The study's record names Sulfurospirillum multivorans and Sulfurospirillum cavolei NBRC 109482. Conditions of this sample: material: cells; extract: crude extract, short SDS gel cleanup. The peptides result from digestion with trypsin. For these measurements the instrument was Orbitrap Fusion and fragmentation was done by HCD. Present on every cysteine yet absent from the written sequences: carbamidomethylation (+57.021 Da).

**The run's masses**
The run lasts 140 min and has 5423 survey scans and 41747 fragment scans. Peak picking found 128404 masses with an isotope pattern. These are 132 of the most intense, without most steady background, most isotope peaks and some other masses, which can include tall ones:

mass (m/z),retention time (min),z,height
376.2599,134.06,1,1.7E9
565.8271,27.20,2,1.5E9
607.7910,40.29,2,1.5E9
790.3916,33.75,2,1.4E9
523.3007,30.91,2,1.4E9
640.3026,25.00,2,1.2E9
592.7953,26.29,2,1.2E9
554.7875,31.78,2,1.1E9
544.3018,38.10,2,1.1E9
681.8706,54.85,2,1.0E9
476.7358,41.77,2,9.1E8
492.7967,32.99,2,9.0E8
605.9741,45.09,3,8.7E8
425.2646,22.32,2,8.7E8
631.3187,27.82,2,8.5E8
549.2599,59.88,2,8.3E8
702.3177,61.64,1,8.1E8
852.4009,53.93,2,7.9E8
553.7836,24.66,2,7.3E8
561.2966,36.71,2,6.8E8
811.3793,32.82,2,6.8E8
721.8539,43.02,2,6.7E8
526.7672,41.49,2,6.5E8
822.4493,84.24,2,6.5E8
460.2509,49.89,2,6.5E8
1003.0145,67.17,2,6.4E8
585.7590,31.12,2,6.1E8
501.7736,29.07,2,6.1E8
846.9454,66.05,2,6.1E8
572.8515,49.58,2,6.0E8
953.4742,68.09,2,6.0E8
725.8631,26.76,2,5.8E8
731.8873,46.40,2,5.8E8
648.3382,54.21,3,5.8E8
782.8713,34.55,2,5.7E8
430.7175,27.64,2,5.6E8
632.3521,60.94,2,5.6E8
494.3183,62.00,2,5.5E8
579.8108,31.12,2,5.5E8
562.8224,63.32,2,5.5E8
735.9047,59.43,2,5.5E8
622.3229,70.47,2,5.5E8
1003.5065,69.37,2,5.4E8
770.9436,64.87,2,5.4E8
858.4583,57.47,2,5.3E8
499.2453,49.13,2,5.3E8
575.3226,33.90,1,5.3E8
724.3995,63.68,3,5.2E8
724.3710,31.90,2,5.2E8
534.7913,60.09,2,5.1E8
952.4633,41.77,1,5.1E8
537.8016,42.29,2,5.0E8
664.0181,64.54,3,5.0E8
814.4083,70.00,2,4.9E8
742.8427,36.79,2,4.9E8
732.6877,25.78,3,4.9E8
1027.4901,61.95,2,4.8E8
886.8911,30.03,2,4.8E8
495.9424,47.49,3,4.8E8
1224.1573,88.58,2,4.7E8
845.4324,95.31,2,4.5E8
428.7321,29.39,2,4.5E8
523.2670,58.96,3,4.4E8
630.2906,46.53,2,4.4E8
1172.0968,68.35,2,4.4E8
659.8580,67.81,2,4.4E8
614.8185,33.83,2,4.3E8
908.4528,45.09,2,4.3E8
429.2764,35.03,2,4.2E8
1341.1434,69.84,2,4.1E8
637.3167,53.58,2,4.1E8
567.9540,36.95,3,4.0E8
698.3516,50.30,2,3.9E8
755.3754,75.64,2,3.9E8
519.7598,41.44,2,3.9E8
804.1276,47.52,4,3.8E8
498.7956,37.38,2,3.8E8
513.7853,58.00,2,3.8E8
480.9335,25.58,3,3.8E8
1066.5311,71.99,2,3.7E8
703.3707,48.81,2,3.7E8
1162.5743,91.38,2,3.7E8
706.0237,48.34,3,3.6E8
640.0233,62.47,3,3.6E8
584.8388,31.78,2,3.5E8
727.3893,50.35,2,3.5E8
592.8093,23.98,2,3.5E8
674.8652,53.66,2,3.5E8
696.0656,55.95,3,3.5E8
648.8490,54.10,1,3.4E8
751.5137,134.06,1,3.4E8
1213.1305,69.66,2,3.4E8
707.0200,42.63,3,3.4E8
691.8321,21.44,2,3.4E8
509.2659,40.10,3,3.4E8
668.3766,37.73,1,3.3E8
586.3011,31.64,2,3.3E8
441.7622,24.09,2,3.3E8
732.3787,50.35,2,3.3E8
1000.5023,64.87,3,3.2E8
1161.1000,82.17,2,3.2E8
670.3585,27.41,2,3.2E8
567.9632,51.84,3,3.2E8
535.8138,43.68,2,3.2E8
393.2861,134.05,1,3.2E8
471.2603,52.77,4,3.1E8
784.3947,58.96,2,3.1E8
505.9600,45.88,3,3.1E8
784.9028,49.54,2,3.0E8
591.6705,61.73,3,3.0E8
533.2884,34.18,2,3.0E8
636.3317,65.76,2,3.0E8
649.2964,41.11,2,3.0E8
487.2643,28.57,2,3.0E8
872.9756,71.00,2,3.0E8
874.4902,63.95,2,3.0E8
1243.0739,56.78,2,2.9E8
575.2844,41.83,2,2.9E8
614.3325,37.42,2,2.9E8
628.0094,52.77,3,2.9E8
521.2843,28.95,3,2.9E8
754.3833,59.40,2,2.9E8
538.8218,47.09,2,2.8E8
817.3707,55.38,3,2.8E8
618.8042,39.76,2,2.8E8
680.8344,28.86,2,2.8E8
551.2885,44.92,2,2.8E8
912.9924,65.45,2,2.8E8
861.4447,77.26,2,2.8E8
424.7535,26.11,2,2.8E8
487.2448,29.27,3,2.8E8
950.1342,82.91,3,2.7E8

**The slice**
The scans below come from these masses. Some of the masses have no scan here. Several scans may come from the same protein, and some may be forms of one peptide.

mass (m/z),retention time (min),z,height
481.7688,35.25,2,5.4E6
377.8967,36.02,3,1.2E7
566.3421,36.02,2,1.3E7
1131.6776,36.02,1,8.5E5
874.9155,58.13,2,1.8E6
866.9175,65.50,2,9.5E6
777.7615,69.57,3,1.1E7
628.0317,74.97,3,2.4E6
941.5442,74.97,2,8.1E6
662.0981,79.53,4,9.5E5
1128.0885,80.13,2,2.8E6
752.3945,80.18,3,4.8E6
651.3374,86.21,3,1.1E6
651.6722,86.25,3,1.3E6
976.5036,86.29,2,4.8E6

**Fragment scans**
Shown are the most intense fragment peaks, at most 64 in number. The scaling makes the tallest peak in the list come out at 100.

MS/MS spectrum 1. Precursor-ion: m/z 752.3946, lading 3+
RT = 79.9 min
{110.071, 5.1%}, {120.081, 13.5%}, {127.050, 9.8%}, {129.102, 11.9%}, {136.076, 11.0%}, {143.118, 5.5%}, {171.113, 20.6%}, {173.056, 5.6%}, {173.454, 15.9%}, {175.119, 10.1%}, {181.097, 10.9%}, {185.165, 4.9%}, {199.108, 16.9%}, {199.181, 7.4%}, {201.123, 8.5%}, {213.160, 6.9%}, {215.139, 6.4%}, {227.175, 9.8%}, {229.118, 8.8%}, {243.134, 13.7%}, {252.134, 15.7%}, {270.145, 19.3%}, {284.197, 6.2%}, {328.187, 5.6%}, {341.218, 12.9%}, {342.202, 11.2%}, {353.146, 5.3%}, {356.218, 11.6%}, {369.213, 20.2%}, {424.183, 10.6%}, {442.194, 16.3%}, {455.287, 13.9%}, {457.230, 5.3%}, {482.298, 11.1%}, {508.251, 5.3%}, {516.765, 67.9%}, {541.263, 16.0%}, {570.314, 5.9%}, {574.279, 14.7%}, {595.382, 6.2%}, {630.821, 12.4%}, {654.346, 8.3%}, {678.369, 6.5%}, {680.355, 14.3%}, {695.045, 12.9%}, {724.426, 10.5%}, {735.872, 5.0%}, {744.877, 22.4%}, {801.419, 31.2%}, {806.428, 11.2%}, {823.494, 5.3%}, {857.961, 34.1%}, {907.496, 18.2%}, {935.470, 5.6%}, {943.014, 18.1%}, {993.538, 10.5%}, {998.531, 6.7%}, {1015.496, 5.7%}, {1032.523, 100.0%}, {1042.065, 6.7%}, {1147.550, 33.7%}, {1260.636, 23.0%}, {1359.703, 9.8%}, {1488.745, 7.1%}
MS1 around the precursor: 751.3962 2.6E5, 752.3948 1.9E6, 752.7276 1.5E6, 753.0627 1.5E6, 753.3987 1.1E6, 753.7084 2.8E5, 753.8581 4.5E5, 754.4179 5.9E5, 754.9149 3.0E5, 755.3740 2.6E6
Top candidate: GDPTAVLLEVLDPEQNNKFR
Conf.: 0.99
Marked peaks: 120.081 -> imm(F), 143.118 -> internal-AV-28, 171.113 -> internal-AV, 173.056 -> b2, 175.119 -> y1, 181.097 -> internal-PT-18, 185.165 -> internal-VL-28, 199.108 -> internal-PT, 199.181 -> internal-LL-28, 201.123 -> internal-EV-28, 213.160 -> internal-VL, 215.139 -> internal-LE-28, 227.175 -> internal-LL, 229.118 -> internal-EV, 243.134 -> internal-LE, 252.134 -> internal-PTA-18, 270.145 -> internal-PTA, 284.197 -> internal-AVL, 328.187 -> internal-VLD, 342.202 -> internal-LEV, 353.146 -> b4-18, 356.218 -> internal-LLE, 369.213 -> internal-PTAV, 424.183 -> b5-18, 442.194 -> b5, 455.287 -> internal-VLLE, 457.230 -> internal-EVLD, 482.298 -> internal-PTAVL, 508.251 -> y8-17^2+, 516.765 -> y8^2+, 541.263 -> b6, 574.279 -> y9^2+, 595.382 -> internal-PTAVLL, 630.821 -> y10^2+, 654.346 -> b7, 678.369 -> y5, 680.355 -> y11^2+, 695.045 -> y18^3+, 735.872 -> y12-18^2+, 744.877 -> y12^2+, 801.419 -> y13^2+, 806.428 -> y6, 857.961 -> y14^2+, 907.496 -> y15^2+, 935.470 -> y7, 943.014 -> y16^2+, 993.538 -> y17^2+, 1015.496 -> y8-17, 1032.523 -> y8, 1042.065 -> y18^2+, 1147.550 -> y9, 1260.636 -> y10, 1359.703 -> y11, 1488.745 -> y12

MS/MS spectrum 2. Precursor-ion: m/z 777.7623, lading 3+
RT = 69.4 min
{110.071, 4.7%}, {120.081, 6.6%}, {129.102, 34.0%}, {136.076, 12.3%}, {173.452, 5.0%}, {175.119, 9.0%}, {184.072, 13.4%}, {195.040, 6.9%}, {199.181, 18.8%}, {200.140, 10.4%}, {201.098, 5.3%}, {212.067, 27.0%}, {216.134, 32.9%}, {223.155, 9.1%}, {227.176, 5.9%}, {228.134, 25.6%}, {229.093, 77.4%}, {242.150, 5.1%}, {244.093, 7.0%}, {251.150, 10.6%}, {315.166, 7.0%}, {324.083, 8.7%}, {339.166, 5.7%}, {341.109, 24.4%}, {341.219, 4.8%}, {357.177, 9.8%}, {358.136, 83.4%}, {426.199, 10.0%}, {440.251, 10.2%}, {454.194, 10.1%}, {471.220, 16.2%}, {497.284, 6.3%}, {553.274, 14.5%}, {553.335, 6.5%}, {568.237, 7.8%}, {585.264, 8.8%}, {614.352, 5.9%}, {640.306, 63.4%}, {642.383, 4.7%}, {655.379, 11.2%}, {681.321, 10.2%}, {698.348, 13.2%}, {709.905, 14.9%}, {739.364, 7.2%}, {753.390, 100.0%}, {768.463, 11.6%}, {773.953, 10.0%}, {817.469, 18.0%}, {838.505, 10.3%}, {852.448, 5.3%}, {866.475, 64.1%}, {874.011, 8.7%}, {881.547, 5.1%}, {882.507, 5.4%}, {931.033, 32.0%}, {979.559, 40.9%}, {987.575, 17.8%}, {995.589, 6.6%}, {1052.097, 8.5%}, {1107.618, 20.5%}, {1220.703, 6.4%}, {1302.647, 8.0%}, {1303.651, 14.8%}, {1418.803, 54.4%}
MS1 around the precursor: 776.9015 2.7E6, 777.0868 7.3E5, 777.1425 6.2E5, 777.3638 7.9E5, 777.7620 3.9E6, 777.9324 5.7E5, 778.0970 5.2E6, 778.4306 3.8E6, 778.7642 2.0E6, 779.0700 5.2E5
Top candidate: NNEINISKPTLQLIISNYTR
Conf.: 0.99
Marked peaks: 136.076 -> imm(Y), 175.119 -> y1, 199.181 -> internal-LI-28, 200.140 -> internal-IN-28, 201.098 -> a2, 212.067 -> b2-17, 216.134 -> internal-SK, 227.176 -> internal-LI, 228.134 -> internal-IN, 229.093 -> b2, 242.150 -> internal-LQ, 244.093 -> internal-NE, 315.166 -> internal-NIS, 339.166 -> internal-NEI-18, 341.109 -> b3-17, 341.219 -> internal-INI, 357.177 -> internal-NEI, 358.136 -> b3, 440.251 -> internal-PTLQ, 454.194 -> b4-17, 471.220 -> b4, 553.274 -> y4, 553.335 -> internal-PTLQL, 568.237 -> b5-17, 585.264 -> b5, 640.306 -> y5, 681.321 -> b6-17, 698.348 -> b6, 709.905 -> y12^2+, 753.390 -> y6, 773.953 -> y13^2+, 817.469 -> y14^2+, 866.475 -> y7, 874.011 -> y15^2+, 931.033 -> y16^2+, 979.559 -> y8, 987.575 -> y17^2+, 1052.097 -> y18^2+, 1107.618 -> y9, 1220.703 -> y10, 1418.803 -> y12

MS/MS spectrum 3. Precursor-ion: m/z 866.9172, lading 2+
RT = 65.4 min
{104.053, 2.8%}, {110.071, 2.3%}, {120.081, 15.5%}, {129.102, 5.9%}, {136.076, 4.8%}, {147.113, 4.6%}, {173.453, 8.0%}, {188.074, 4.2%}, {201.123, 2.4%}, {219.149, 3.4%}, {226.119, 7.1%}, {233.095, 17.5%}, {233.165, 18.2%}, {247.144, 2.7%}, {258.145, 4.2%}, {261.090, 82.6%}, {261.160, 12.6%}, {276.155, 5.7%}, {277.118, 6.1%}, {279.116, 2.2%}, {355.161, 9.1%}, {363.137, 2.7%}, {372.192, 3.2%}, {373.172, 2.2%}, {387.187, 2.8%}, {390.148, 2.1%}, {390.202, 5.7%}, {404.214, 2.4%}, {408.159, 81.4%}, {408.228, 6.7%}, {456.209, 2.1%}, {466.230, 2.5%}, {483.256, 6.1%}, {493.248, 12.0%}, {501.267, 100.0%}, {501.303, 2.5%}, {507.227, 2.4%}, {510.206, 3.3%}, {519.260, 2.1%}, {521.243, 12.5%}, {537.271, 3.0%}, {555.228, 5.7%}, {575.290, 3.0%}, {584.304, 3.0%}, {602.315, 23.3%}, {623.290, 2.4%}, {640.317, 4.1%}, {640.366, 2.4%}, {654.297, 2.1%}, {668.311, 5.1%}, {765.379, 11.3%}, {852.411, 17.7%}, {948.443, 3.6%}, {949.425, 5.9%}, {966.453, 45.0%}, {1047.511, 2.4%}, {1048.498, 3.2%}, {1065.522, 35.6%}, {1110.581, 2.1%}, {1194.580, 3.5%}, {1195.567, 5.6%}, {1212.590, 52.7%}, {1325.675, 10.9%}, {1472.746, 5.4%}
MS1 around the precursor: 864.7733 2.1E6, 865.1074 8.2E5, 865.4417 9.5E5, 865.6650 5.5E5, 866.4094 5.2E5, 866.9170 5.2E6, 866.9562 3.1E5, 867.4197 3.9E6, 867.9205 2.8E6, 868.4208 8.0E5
Top candidate: MEFIFVNSYTPQEK
Conf.: 0.99
Marked peaks: 104.053 -> imm(M), 120.081 -> imm(F), 129.102 -> y1-18, 136.076 -> imm(Y), 147.113 -> y1, 219.149 -> internal-FV-28, 226.119 -> internal-PQ, 233.095 -> a2, 233.165 -> internal-FI-28, 247.144 -> internal-FV, 258.145 -> y2-18, 261.090 -> b2, 261.160 -> internal-FI, 276.155 -> y2, 277.118 -> internal-EF, 355.161 -> internal-PQE, 372.192 -> internal-EFI-18, 387.187 -> y3-17, 390.148 -> b3-18, 390.202 -> internal-EFI, 404.214 -> y3, 408.159 -> b3, 408.228 -> internal-FIF, 456.209 -> internal-TPQE, 483.256 -> y4-18, 493.248 -> a4, 501.267 -> y4, 521.243 -> b4, 537.271 -> internal-EFIF, 584.304 -> y5-18, 602.315 -> y5, 640.317 -> a5, 668.311 -> b5, 765.379 -> y6, 852.411 -> y7, 948.443 -> y8-18, 949.425 -> y8-17, 966.453 -> y8, 1047.511 -> y9-18, 1048.498 -> y9-17, 1065.522 -> y9, 1194.580 -> y10-18, 1195.567 -> y10-17, 1212.590 -> y10, 1325.675 -> y11, 1472.746 -> y12

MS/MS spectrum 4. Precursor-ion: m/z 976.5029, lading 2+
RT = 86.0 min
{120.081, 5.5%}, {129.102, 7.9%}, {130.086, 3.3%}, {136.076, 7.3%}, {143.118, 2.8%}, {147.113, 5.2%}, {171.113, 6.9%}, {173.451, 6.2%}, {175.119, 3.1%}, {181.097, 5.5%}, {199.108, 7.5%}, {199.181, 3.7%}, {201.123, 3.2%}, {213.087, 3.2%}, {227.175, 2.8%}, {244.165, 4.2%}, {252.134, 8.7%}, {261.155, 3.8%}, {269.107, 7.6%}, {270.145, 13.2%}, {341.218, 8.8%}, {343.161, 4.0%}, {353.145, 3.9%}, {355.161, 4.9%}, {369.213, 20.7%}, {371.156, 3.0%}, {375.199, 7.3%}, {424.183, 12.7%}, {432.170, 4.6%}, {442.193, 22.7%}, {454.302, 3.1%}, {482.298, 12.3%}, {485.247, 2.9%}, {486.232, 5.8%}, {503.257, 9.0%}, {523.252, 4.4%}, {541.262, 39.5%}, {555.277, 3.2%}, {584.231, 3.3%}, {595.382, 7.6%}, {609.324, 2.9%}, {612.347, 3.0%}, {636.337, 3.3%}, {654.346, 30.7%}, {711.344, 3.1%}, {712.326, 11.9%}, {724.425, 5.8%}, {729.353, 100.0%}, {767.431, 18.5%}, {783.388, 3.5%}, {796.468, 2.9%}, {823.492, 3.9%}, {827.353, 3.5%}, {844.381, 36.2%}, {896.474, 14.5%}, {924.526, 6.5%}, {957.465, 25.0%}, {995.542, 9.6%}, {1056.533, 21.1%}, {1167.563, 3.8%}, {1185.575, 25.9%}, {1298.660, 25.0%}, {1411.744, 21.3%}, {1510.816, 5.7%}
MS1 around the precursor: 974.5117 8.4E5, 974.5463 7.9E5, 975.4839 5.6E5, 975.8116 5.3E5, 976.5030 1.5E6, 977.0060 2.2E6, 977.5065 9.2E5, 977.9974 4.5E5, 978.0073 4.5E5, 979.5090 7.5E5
Against scan 1, the neutral mass is about 303.17 Da lighter. Recurring here: scan 1's b5, b6 and b7. Shifted by that mass: that scan's y5 to 375.199 (y3 here), y6 to 503.257 (y4 here), y8 to 729.353 (y6 here), y9 to 844.381 (y7 here), y10 to 957.465 (y8 here).
Top candidate: GDPTAVLLEVLDPEQNNK
Conf.: 0.99
Marked peaks: 129.102 -> y1-18, 130.086 -> y1-17, 143.118 -> internal-AV-28, 147.113 -> y1, 171.113 -> internal-AV, 181.097 -> internal-PT-18, 199.108 -> internal-PT, 199.181 -> internal-LL-28, 213.087 -> internal-DP, 227.175 -> internal-LL, 252.134 -> internal-PTA-18, 261.155 -> y2, 270.145 -> internal-PTA, 343.161 -> a4, 353.145 -> b4-18, 355.161 -> internal-PEQ, 369.213 -> internal-PTAV, 371.156 -> b4, 375.199 -> y3, 424.183 -> b5-18, 442.193 -> b5, 482.298 -> internal-PTAVL, 485.247 -> y4-18, 486.232 -> y4-17, 503.257 -> y4, 523.252 -> b6-18, 541.262 -> b6, 595.382 -> internal-PTAVLL, 636.337 -> b7-18, 654.346 -> b7, 711.344 -> y6-18, 712.326 -> y6-17, 729.353 -> y6, 767.431 -> b8, 827.353 -> y7-17, 844.381 -> y7, 896.474 -> b9, 957.465 -> y8, 995.542 -> b10, 1056.533 -> y9, 1167.563 -> y10-18, 1185.575 -> y10, 1298.660 -> y11, 1411.744 -> y12, 1510.816 -> y13

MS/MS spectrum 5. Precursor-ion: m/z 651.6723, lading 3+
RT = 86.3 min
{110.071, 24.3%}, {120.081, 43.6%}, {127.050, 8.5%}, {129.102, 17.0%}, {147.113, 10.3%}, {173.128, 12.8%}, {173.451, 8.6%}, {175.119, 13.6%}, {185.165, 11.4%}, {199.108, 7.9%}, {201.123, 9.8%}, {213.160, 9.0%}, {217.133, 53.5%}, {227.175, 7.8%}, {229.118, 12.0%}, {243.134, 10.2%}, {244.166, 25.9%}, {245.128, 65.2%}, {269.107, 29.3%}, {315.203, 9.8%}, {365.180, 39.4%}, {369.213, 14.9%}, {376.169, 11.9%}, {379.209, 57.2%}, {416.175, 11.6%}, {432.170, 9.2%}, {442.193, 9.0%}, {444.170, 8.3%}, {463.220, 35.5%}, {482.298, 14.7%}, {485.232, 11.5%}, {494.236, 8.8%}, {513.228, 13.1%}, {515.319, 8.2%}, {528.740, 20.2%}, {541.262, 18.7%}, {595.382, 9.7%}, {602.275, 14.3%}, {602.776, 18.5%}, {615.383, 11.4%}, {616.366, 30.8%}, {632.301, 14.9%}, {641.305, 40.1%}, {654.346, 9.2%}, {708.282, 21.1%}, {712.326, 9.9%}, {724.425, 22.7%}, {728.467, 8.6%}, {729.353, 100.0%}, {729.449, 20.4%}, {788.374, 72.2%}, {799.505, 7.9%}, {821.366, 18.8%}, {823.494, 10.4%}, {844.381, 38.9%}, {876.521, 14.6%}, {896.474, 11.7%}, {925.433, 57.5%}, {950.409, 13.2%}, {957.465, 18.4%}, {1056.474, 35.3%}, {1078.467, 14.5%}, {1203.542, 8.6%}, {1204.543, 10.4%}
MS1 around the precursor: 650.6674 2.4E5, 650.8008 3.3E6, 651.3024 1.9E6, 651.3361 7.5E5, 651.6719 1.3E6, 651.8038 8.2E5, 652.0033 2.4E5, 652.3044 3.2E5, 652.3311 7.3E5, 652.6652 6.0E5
Top candidate: GDPTAVLLEVLDPEQNNK picked at isotope +1
Conf.: 0.99
Marked peaks: 129.102 -> y1-18, 147.113 -> y1, 365.180 -> y6^2+, 369.213 -> internal-PTAV, 442.193 -> b5, 482.298 -> internal-PTAVL, 541.262 -> b6, 595.382 -> internal-PTAVLL, 632.301 -> y5, 654.346 -> b7, 712.326 -> y6-17, 729.353 -> y6, 844.381 -> y7, 896.474 -> b9, 957.465 -> y8

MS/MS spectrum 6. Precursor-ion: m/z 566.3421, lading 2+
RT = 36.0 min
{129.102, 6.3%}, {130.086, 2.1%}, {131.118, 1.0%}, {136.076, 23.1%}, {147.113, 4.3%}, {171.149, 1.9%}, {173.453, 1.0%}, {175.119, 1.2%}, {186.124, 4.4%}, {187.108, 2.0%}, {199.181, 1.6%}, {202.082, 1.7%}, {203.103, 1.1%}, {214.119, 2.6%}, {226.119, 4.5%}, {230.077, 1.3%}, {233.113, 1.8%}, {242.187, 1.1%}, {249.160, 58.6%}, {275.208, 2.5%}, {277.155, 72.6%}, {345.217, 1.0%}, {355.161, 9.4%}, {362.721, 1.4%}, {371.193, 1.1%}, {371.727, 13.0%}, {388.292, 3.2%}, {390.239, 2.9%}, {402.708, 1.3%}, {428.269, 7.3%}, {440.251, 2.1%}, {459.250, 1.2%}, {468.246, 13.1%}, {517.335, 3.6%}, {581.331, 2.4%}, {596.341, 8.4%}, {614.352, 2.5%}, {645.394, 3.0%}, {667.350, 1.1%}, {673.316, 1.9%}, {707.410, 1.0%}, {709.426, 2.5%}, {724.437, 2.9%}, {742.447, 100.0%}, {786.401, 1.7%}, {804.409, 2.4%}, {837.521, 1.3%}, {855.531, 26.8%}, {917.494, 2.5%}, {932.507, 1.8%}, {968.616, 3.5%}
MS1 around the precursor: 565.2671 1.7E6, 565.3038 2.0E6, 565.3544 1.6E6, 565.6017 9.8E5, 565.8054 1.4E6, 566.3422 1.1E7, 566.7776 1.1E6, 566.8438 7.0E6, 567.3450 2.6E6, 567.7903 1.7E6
Top candidate: YLIPQELKK
Conf.: 0.99
Marked peaks: 129.102 -> y1-18, 130.086 -> y1-17, 136.076 -> imm(Y), 147.113 -> y1, 226.119 -> internal-PQ, 242.187 -> internal-LK, 249.160 -> a2, 275.208 -> y2, 277.155 -> b2, 355.161 -> internal-PQE, 362.721 -> y6-18^2+, 371.193 -> internal-QEL, 371.727 -> y6^2+, 388.292 -> y3, 390.239 -> b3, 428.269 -> y7^2+, 468.246 -> internal-IPQE, 517.335 -> y4, 596.341 -> internal-PQELK, 645.394 -> y5, 724.437 -> y6-18, 742.447 -> y6, 837.521 -> y7-18, 855.531 -> y7, 968.616 -> y8

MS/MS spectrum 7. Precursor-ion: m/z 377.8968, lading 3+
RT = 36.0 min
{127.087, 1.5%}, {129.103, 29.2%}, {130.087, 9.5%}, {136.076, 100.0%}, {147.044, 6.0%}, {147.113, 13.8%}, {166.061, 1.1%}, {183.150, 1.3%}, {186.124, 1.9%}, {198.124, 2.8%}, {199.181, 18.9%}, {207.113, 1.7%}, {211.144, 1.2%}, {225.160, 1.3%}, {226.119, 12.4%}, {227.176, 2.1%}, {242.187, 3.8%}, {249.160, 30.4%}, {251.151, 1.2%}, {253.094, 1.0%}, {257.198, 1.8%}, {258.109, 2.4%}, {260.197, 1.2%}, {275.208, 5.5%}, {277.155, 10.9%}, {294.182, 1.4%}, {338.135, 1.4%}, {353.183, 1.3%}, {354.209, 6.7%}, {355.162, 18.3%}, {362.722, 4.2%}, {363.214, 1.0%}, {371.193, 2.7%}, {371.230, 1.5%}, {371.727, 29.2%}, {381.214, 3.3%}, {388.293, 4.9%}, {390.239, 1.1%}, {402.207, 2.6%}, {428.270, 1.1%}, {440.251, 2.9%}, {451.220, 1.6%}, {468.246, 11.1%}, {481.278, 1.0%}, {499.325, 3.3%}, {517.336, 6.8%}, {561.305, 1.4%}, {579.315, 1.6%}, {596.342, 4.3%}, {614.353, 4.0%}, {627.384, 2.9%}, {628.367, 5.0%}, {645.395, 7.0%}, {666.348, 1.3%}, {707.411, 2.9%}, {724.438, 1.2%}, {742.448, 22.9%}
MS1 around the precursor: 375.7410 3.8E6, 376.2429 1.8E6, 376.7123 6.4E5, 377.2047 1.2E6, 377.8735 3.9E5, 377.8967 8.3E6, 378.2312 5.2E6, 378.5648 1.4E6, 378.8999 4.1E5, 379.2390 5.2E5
The same neutral mass as scan 6, at another charge and at about the same time. Shared peaks include that scan's y1, y2, y3, y4, y5, y6, y6^2+ and y7^2+.
Top candidate: YLIPQELKK
Conf.: 0.99
Marked peaks: 129.103 -> y1-18, 130.087 -> y1-17, 136.076 -> imm(Y), 147.113 -> y1, 183.150 -> internal-IP-28, 198.124 -> internal-PQ-28, 199.181 -> internal-LI-28, 211.144 -> internal-IP, 226.119 -> internal-PQ, 227.176 -> internal-LI, 242.187 -> internal-LK, 249.160 -> a2, 257.198 -> y2-18, 258.109 -> internal-QE, 275.208 -> y2, 277.155 -> b2, 353.183 -> internal-QEL-18, 355.162 -> internal-PQE, 362.722 -> y6-18^2+, 363.214 -> y6-17^2+, 371.193 -> internal-QEL, 371.230 -> internal-ELK, 371.727 -> y6^2+, 388.293 -> y3, 390.239 -> b3, 428.270 -> y7^2+, 468.246 -> internal-IPQE, 499.325 -> y4-18, 517.336 -> y4, 596.342 -> internal-PQELK, 627.384 -> y5-18, 628.367 -> y5-17, 645.395 -> y5, 724.438 -> y6-18, 742.448 -> y6

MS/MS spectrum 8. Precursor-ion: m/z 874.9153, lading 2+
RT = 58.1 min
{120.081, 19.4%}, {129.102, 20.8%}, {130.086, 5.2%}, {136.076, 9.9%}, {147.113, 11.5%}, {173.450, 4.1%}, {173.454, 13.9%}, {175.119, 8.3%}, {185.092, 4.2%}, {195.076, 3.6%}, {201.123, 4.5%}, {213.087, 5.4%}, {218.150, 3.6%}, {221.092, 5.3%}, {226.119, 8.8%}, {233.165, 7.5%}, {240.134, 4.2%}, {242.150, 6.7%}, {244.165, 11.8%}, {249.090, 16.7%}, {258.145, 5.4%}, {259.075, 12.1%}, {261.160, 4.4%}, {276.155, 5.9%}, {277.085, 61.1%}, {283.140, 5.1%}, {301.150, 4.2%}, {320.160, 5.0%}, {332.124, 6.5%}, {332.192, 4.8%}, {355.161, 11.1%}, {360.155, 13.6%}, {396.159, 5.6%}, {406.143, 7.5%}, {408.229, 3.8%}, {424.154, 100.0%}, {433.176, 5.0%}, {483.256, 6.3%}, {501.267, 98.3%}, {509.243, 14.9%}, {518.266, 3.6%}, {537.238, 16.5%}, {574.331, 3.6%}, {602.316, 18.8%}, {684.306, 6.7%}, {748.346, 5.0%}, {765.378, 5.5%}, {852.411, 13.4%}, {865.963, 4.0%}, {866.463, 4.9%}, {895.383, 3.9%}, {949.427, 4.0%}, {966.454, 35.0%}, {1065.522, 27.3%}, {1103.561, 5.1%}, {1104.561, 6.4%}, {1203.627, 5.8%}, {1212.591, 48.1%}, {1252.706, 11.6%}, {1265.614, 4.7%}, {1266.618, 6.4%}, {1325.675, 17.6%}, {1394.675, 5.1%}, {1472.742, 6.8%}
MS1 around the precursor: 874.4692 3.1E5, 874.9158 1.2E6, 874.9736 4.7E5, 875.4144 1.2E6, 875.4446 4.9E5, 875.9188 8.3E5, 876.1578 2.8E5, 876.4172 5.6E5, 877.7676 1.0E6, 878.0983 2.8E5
Against scan 3, this peptide measures about 16.00 Da heavier. Shared peaks include scan 3's y5, y6, y7, y8, y9, y10, y11 and y12. Moved by the same mass: scan 3's b2 to 277.085, b3 to 424.154, b4 to 537.238, b5 to 684.306.
Top candidate: M(+15.99)EFIFVNSYTPQEK
Conf.: 0.99
Marked peaks: 120.081 -> imm(F), 129.102 -> y1-18, 130.086 -> y1-17, 136.076 -> imm(Y), 147.113 -> y1, 213.087 -> b2-64, 226.119 -> internal-PQ, 233.165 -> internal-FI-28, 249.090 -> a2, 258.145 -> y2-18, 259.075 -> b2-18, 261.160 -> internal-FI, 276.155 -> y2, 277.085 -> b2, 283.140 -> internal-VNS-18, 301.150 -> internal-VNS, 355.161 -> internal-PQE, 360.155 -> b3-64, 396.159 -> a3, 406.143 -> b3-18, 408.229 -> internal-FIF, 424.154 -> b3, 483.256 -> y4-18, 501.267 -> y4, 509.243 -> a4, 537.238 -> b4, 602.316 -> y5, 684.306 -> b5, 748.346 -> y6-17, 765.378 -> y6, 852.411 -> y7, 949.427 -> y8-17, 966.454 -> y8, 1065.522 -> y9, 1212.591 -> y10, 1325.675 -> y11, 1472.742 -> y12

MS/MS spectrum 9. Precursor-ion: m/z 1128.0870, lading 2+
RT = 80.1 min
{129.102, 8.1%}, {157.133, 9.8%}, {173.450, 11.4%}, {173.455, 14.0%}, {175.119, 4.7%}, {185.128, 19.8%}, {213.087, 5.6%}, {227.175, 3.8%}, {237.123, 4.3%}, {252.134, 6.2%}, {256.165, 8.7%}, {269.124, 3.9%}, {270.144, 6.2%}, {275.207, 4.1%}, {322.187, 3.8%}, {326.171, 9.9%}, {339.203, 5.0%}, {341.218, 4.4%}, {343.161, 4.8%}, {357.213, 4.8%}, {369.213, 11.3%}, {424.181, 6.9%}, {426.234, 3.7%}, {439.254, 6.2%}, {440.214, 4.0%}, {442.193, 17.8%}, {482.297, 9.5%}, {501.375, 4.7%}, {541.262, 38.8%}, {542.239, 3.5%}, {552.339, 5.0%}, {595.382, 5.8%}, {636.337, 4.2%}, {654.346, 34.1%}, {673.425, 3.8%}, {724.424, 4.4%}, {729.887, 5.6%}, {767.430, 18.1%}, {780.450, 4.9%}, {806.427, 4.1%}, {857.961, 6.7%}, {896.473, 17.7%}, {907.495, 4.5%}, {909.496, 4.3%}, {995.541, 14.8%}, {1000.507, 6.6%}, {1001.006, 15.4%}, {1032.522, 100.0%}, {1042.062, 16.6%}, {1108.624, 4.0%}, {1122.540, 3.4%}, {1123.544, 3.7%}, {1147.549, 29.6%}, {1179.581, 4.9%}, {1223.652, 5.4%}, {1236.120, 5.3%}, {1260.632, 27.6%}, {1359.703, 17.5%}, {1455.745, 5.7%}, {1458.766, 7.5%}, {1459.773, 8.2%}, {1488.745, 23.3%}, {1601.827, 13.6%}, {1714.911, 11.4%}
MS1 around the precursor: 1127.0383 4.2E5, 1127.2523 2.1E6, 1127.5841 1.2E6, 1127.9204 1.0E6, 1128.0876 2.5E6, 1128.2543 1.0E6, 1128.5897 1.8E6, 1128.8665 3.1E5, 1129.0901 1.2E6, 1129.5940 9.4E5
Same neutral mass as scan 1, at another charge and at about the same time. Recurring here: scan 1's y8, y9, y10, y11, y12, y14^2+, y15^2+ and y18^2+.
Top candidate: GDPTAVLLEVLDPEQNNKFR
Conf.: 0.99
Marked peaks: 175.119 -> y1, 213.087 -> internal-DP, 227.175 -> internal-LL, 252.134 -> internal-PTA-18, 270.144 -> internal-PTA, 322.187 -> y2, 326.171 -> internal-LDP, 369.213 -> internal-PTAV, 424.181 -> b5-18, 442.193 -> b5, 482.297 -> internal-PTAVL, 541.262 -> b6, 595.382 -> internal-PTAVLL, 636.337 -> b7-18, 654.346 -> b7, 767.430 -> b8, 806.427 -> y6, 857.961 -> y14^2+, 896.473 -> b9, 907.495 -> y15^2+, 995.541 -> b10, 1032.522 -> y8, 1042.062 -> y18^2+, 1108.624 -> b11, 1147.549 -> y9, 1223.652 -> b12, 1260.632 -> y10, 1359.703 -> y11, 1488.745 -> y12, 1601.827 -> y13, 1714.911 -> y14

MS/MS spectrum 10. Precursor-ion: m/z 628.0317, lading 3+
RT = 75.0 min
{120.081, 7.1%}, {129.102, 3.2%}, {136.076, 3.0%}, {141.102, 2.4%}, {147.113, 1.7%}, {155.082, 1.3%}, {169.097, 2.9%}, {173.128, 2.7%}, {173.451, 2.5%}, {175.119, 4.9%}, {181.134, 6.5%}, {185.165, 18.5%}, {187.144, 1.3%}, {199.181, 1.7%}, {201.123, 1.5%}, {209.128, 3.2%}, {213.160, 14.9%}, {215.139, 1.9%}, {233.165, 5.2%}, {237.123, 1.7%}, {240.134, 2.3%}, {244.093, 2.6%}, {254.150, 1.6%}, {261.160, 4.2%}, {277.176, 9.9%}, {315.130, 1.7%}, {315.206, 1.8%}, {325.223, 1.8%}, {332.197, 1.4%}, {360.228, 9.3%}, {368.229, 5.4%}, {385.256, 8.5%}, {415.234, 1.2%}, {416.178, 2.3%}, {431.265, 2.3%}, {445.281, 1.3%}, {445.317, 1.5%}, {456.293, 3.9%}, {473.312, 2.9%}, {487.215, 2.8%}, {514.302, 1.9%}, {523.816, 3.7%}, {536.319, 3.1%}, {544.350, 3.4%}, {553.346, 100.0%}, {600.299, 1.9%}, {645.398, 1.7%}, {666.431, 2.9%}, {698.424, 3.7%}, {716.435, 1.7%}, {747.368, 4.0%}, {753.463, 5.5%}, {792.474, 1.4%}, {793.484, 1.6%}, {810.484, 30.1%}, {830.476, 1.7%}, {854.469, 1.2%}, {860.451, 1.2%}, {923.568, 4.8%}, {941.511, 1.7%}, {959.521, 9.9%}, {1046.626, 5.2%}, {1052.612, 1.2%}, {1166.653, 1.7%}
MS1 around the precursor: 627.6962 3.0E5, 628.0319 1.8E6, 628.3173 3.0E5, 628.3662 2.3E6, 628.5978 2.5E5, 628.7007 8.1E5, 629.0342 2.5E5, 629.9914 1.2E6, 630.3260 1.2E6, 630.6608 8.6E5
Top candidate: VIFIATANEIGSIPAPLR
Conf.: 0.99
Marked peaks: 120.081 -> imm(F), 141.102 -> internal-PA-28, 169.097 -> internal-PA, 173.128 -> internal-SI-28, 175.119 -> y1, 185.165 -> a2, 201.123 -> internal-SI, 213.160 -> b2, 233.165 -> internal-IF-28, 244.093 -> internal-NE, 261.160 -> internal-IF, 277.176 -> y5^2+, 315.130 -> internal-ANE, 332.197 -> internal-FIA, 360.228 -> b3, 368.229 -> y3-17, 385.256 -> y3, 416.178 -> internal-TANE, 445.281 -> internal-IFIA, 445.317 -> a4, 456.293 -> y4, 473.312 -> b4, 536.319 -> y5-17, 544.350 -> b5, 553.346 -> y5, 645.398 -> b6, 666.431 -> y6, 698.424 -> b7-18, 716.435 -> b7, 753.463 -> y7, 792.474 -> y8-18, 810.484 -> y8, 830.476 -> b8, 923.568 -> y9, 941.511 -> b9-18, 959.521 -> b9, 1052.612 -> y10, 1166.653 -> y11

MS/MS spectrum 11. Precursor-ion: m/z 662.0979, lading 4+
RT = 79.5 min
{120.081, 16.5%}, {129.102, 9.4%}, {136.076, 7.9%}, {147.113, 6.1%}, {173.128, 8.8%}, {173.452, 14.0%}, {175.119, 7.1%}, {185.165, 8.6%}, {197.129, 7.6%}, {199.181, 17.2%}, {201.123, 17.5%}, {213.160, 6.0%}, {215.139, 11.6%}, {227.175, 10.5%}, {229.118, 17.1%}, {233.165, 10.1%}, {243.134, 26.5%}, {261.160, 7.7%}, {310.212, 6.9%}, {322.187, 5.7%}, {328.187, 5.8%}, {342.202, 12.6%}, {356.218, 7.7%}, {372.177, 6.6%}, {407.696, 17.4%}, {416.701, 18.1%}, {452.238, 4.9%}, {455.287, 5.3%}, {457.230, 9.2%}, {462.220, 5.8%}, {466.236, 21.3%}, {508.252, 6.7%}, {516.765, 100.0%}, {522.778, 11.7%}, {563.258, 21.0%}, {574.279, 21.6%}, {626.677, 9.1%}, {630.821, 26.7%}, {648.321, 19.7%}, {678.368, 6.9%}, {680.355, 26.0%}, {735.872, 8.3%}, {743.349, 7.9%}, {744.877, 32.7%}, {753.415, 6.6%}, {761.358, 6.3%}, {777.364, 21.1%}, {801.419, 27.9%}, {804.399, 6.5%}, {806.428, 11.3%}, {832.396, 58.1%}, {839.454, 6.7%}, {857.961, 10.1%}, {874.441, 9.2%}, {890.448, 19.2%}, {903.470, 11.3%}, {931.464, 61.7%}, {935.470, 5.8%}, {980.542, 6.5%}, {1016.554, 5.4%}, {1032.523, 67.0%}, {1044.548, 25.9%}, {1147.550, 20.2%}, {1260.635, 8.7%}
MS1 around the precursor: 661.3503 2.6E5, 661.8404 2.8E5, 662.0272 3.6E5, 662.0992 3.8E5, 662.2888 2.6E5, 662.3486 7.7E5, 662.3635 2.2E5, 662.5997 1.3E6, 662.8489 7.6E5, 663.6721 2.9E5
Relative to scan 1, this peptide measures about 390.20 Da heavier. Recurring here: scan 1's y9, y9^2+, y10, y10^2+, y11^2+, y12^2+, y13^2+ and y14^2+. Moved by the same mass: scan 1's b2 to 563.258 (b5 here), b5 to 832.396 (b8 here), b6 to 931.464 (b9 here), b7 to 1044.548 (b10 here).
Top candidate: SFRGDPTAVLLEVLDPEQNNKFR
Conf.: 0.99
Marked peaks: 120.081 -> imm(F), 175.119 -> y1, 185.165 -> internal-VL-28, 199.181 -> internal-LL-28, 201.123 -> internal-EV-28, 213.160 -> internal-VL, 215.139 -> internal-LE-28, 227.175 -> internal-LL, 229.118 -> internal-EV, 243.134 -> internal-LE, 322.187 -> y2, 328.187 -> internal-VLD, 342.202 -> internal-LEV, 356.218 -> internal-LLE, 372.177 -> b7-18^2+, 407.696 -> b8-18^2+, 416.701 -> b8^2+, 455.287 -> internal-VLLE, 457.230 -> b9-18^2+, 466.236 -> b9^2+, 508.252 -> y8-17^2+, 516.765 -> y8^2+, 522.778 -> b10^2+, 563.258 -> b5, 574.279 -> y9^2+, 630.821 -> y10^2+, 678.368 -> y5, 680.355 -> y11^2+, 735.872 -> y12-18^2+, 743.349 -> b7-18, 744.877 -> y12^2+, 761.358 -> b7, 801.419 -> y13^2+, 804.399 -> a8, 806.428 -> y6, 832.396 -> b8, 857.961 -> y14^2+, 903.470 -> a9, 931.464 -> b9, 935.470 -> y7, 1016.554 -> a10, 1032.523 -> y8, 1044.548 -> b10, 1147.550 -> y9, 1260.635 -> y10

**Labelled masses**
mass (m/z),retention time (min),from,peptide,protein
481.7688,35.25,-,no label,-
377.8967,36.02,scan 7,YLIPQELKK,lon
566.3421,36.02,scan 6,YLIPQELKK,lon
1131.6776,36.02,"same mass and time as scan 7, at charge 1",YLIPQELKK,lon
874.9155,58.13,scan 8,M(+15.99)EFIFVNSYTPQEK,lon
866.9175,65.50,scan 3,MEFIFVNSYTPQEK,lon
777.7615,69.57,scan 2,NNEINISKPTLQLIISNYTR,lon
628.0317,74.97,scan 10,VIFIATANEIGSIPAPLR,lon
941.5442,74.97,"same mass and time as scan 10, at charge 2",VIFIATANEIGSIPAPLR,lon
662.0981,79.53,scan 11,SFRGDPTAVLLEVLDPEQNNKFR,lon
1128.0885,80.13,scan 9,GDPTAVLLEVLDPEQNNKFR,lon
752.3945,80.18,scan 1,GDPTAVLLEVLDPEQNNKFR,lon
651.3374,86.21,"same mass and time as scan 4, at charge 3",GDPTAVLLEVLDPEQNNK,lon
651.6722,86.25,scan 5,GDPTAVLLEVLDPEQNNK picked at isotope +1,lon
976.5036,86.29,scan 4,GDPTAVLLEVLDPEQNNK,lon

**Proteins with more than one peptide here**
- Scans 1, 2, 3, 4, 5, 6, 7, 8, 9, 10 and 11: 7 peptides of Lon protease (lon, A0AA86AM78). These scans cover residues 441-463, 476-493, 496-509, 516-524 and 529-548 of its 807 residues.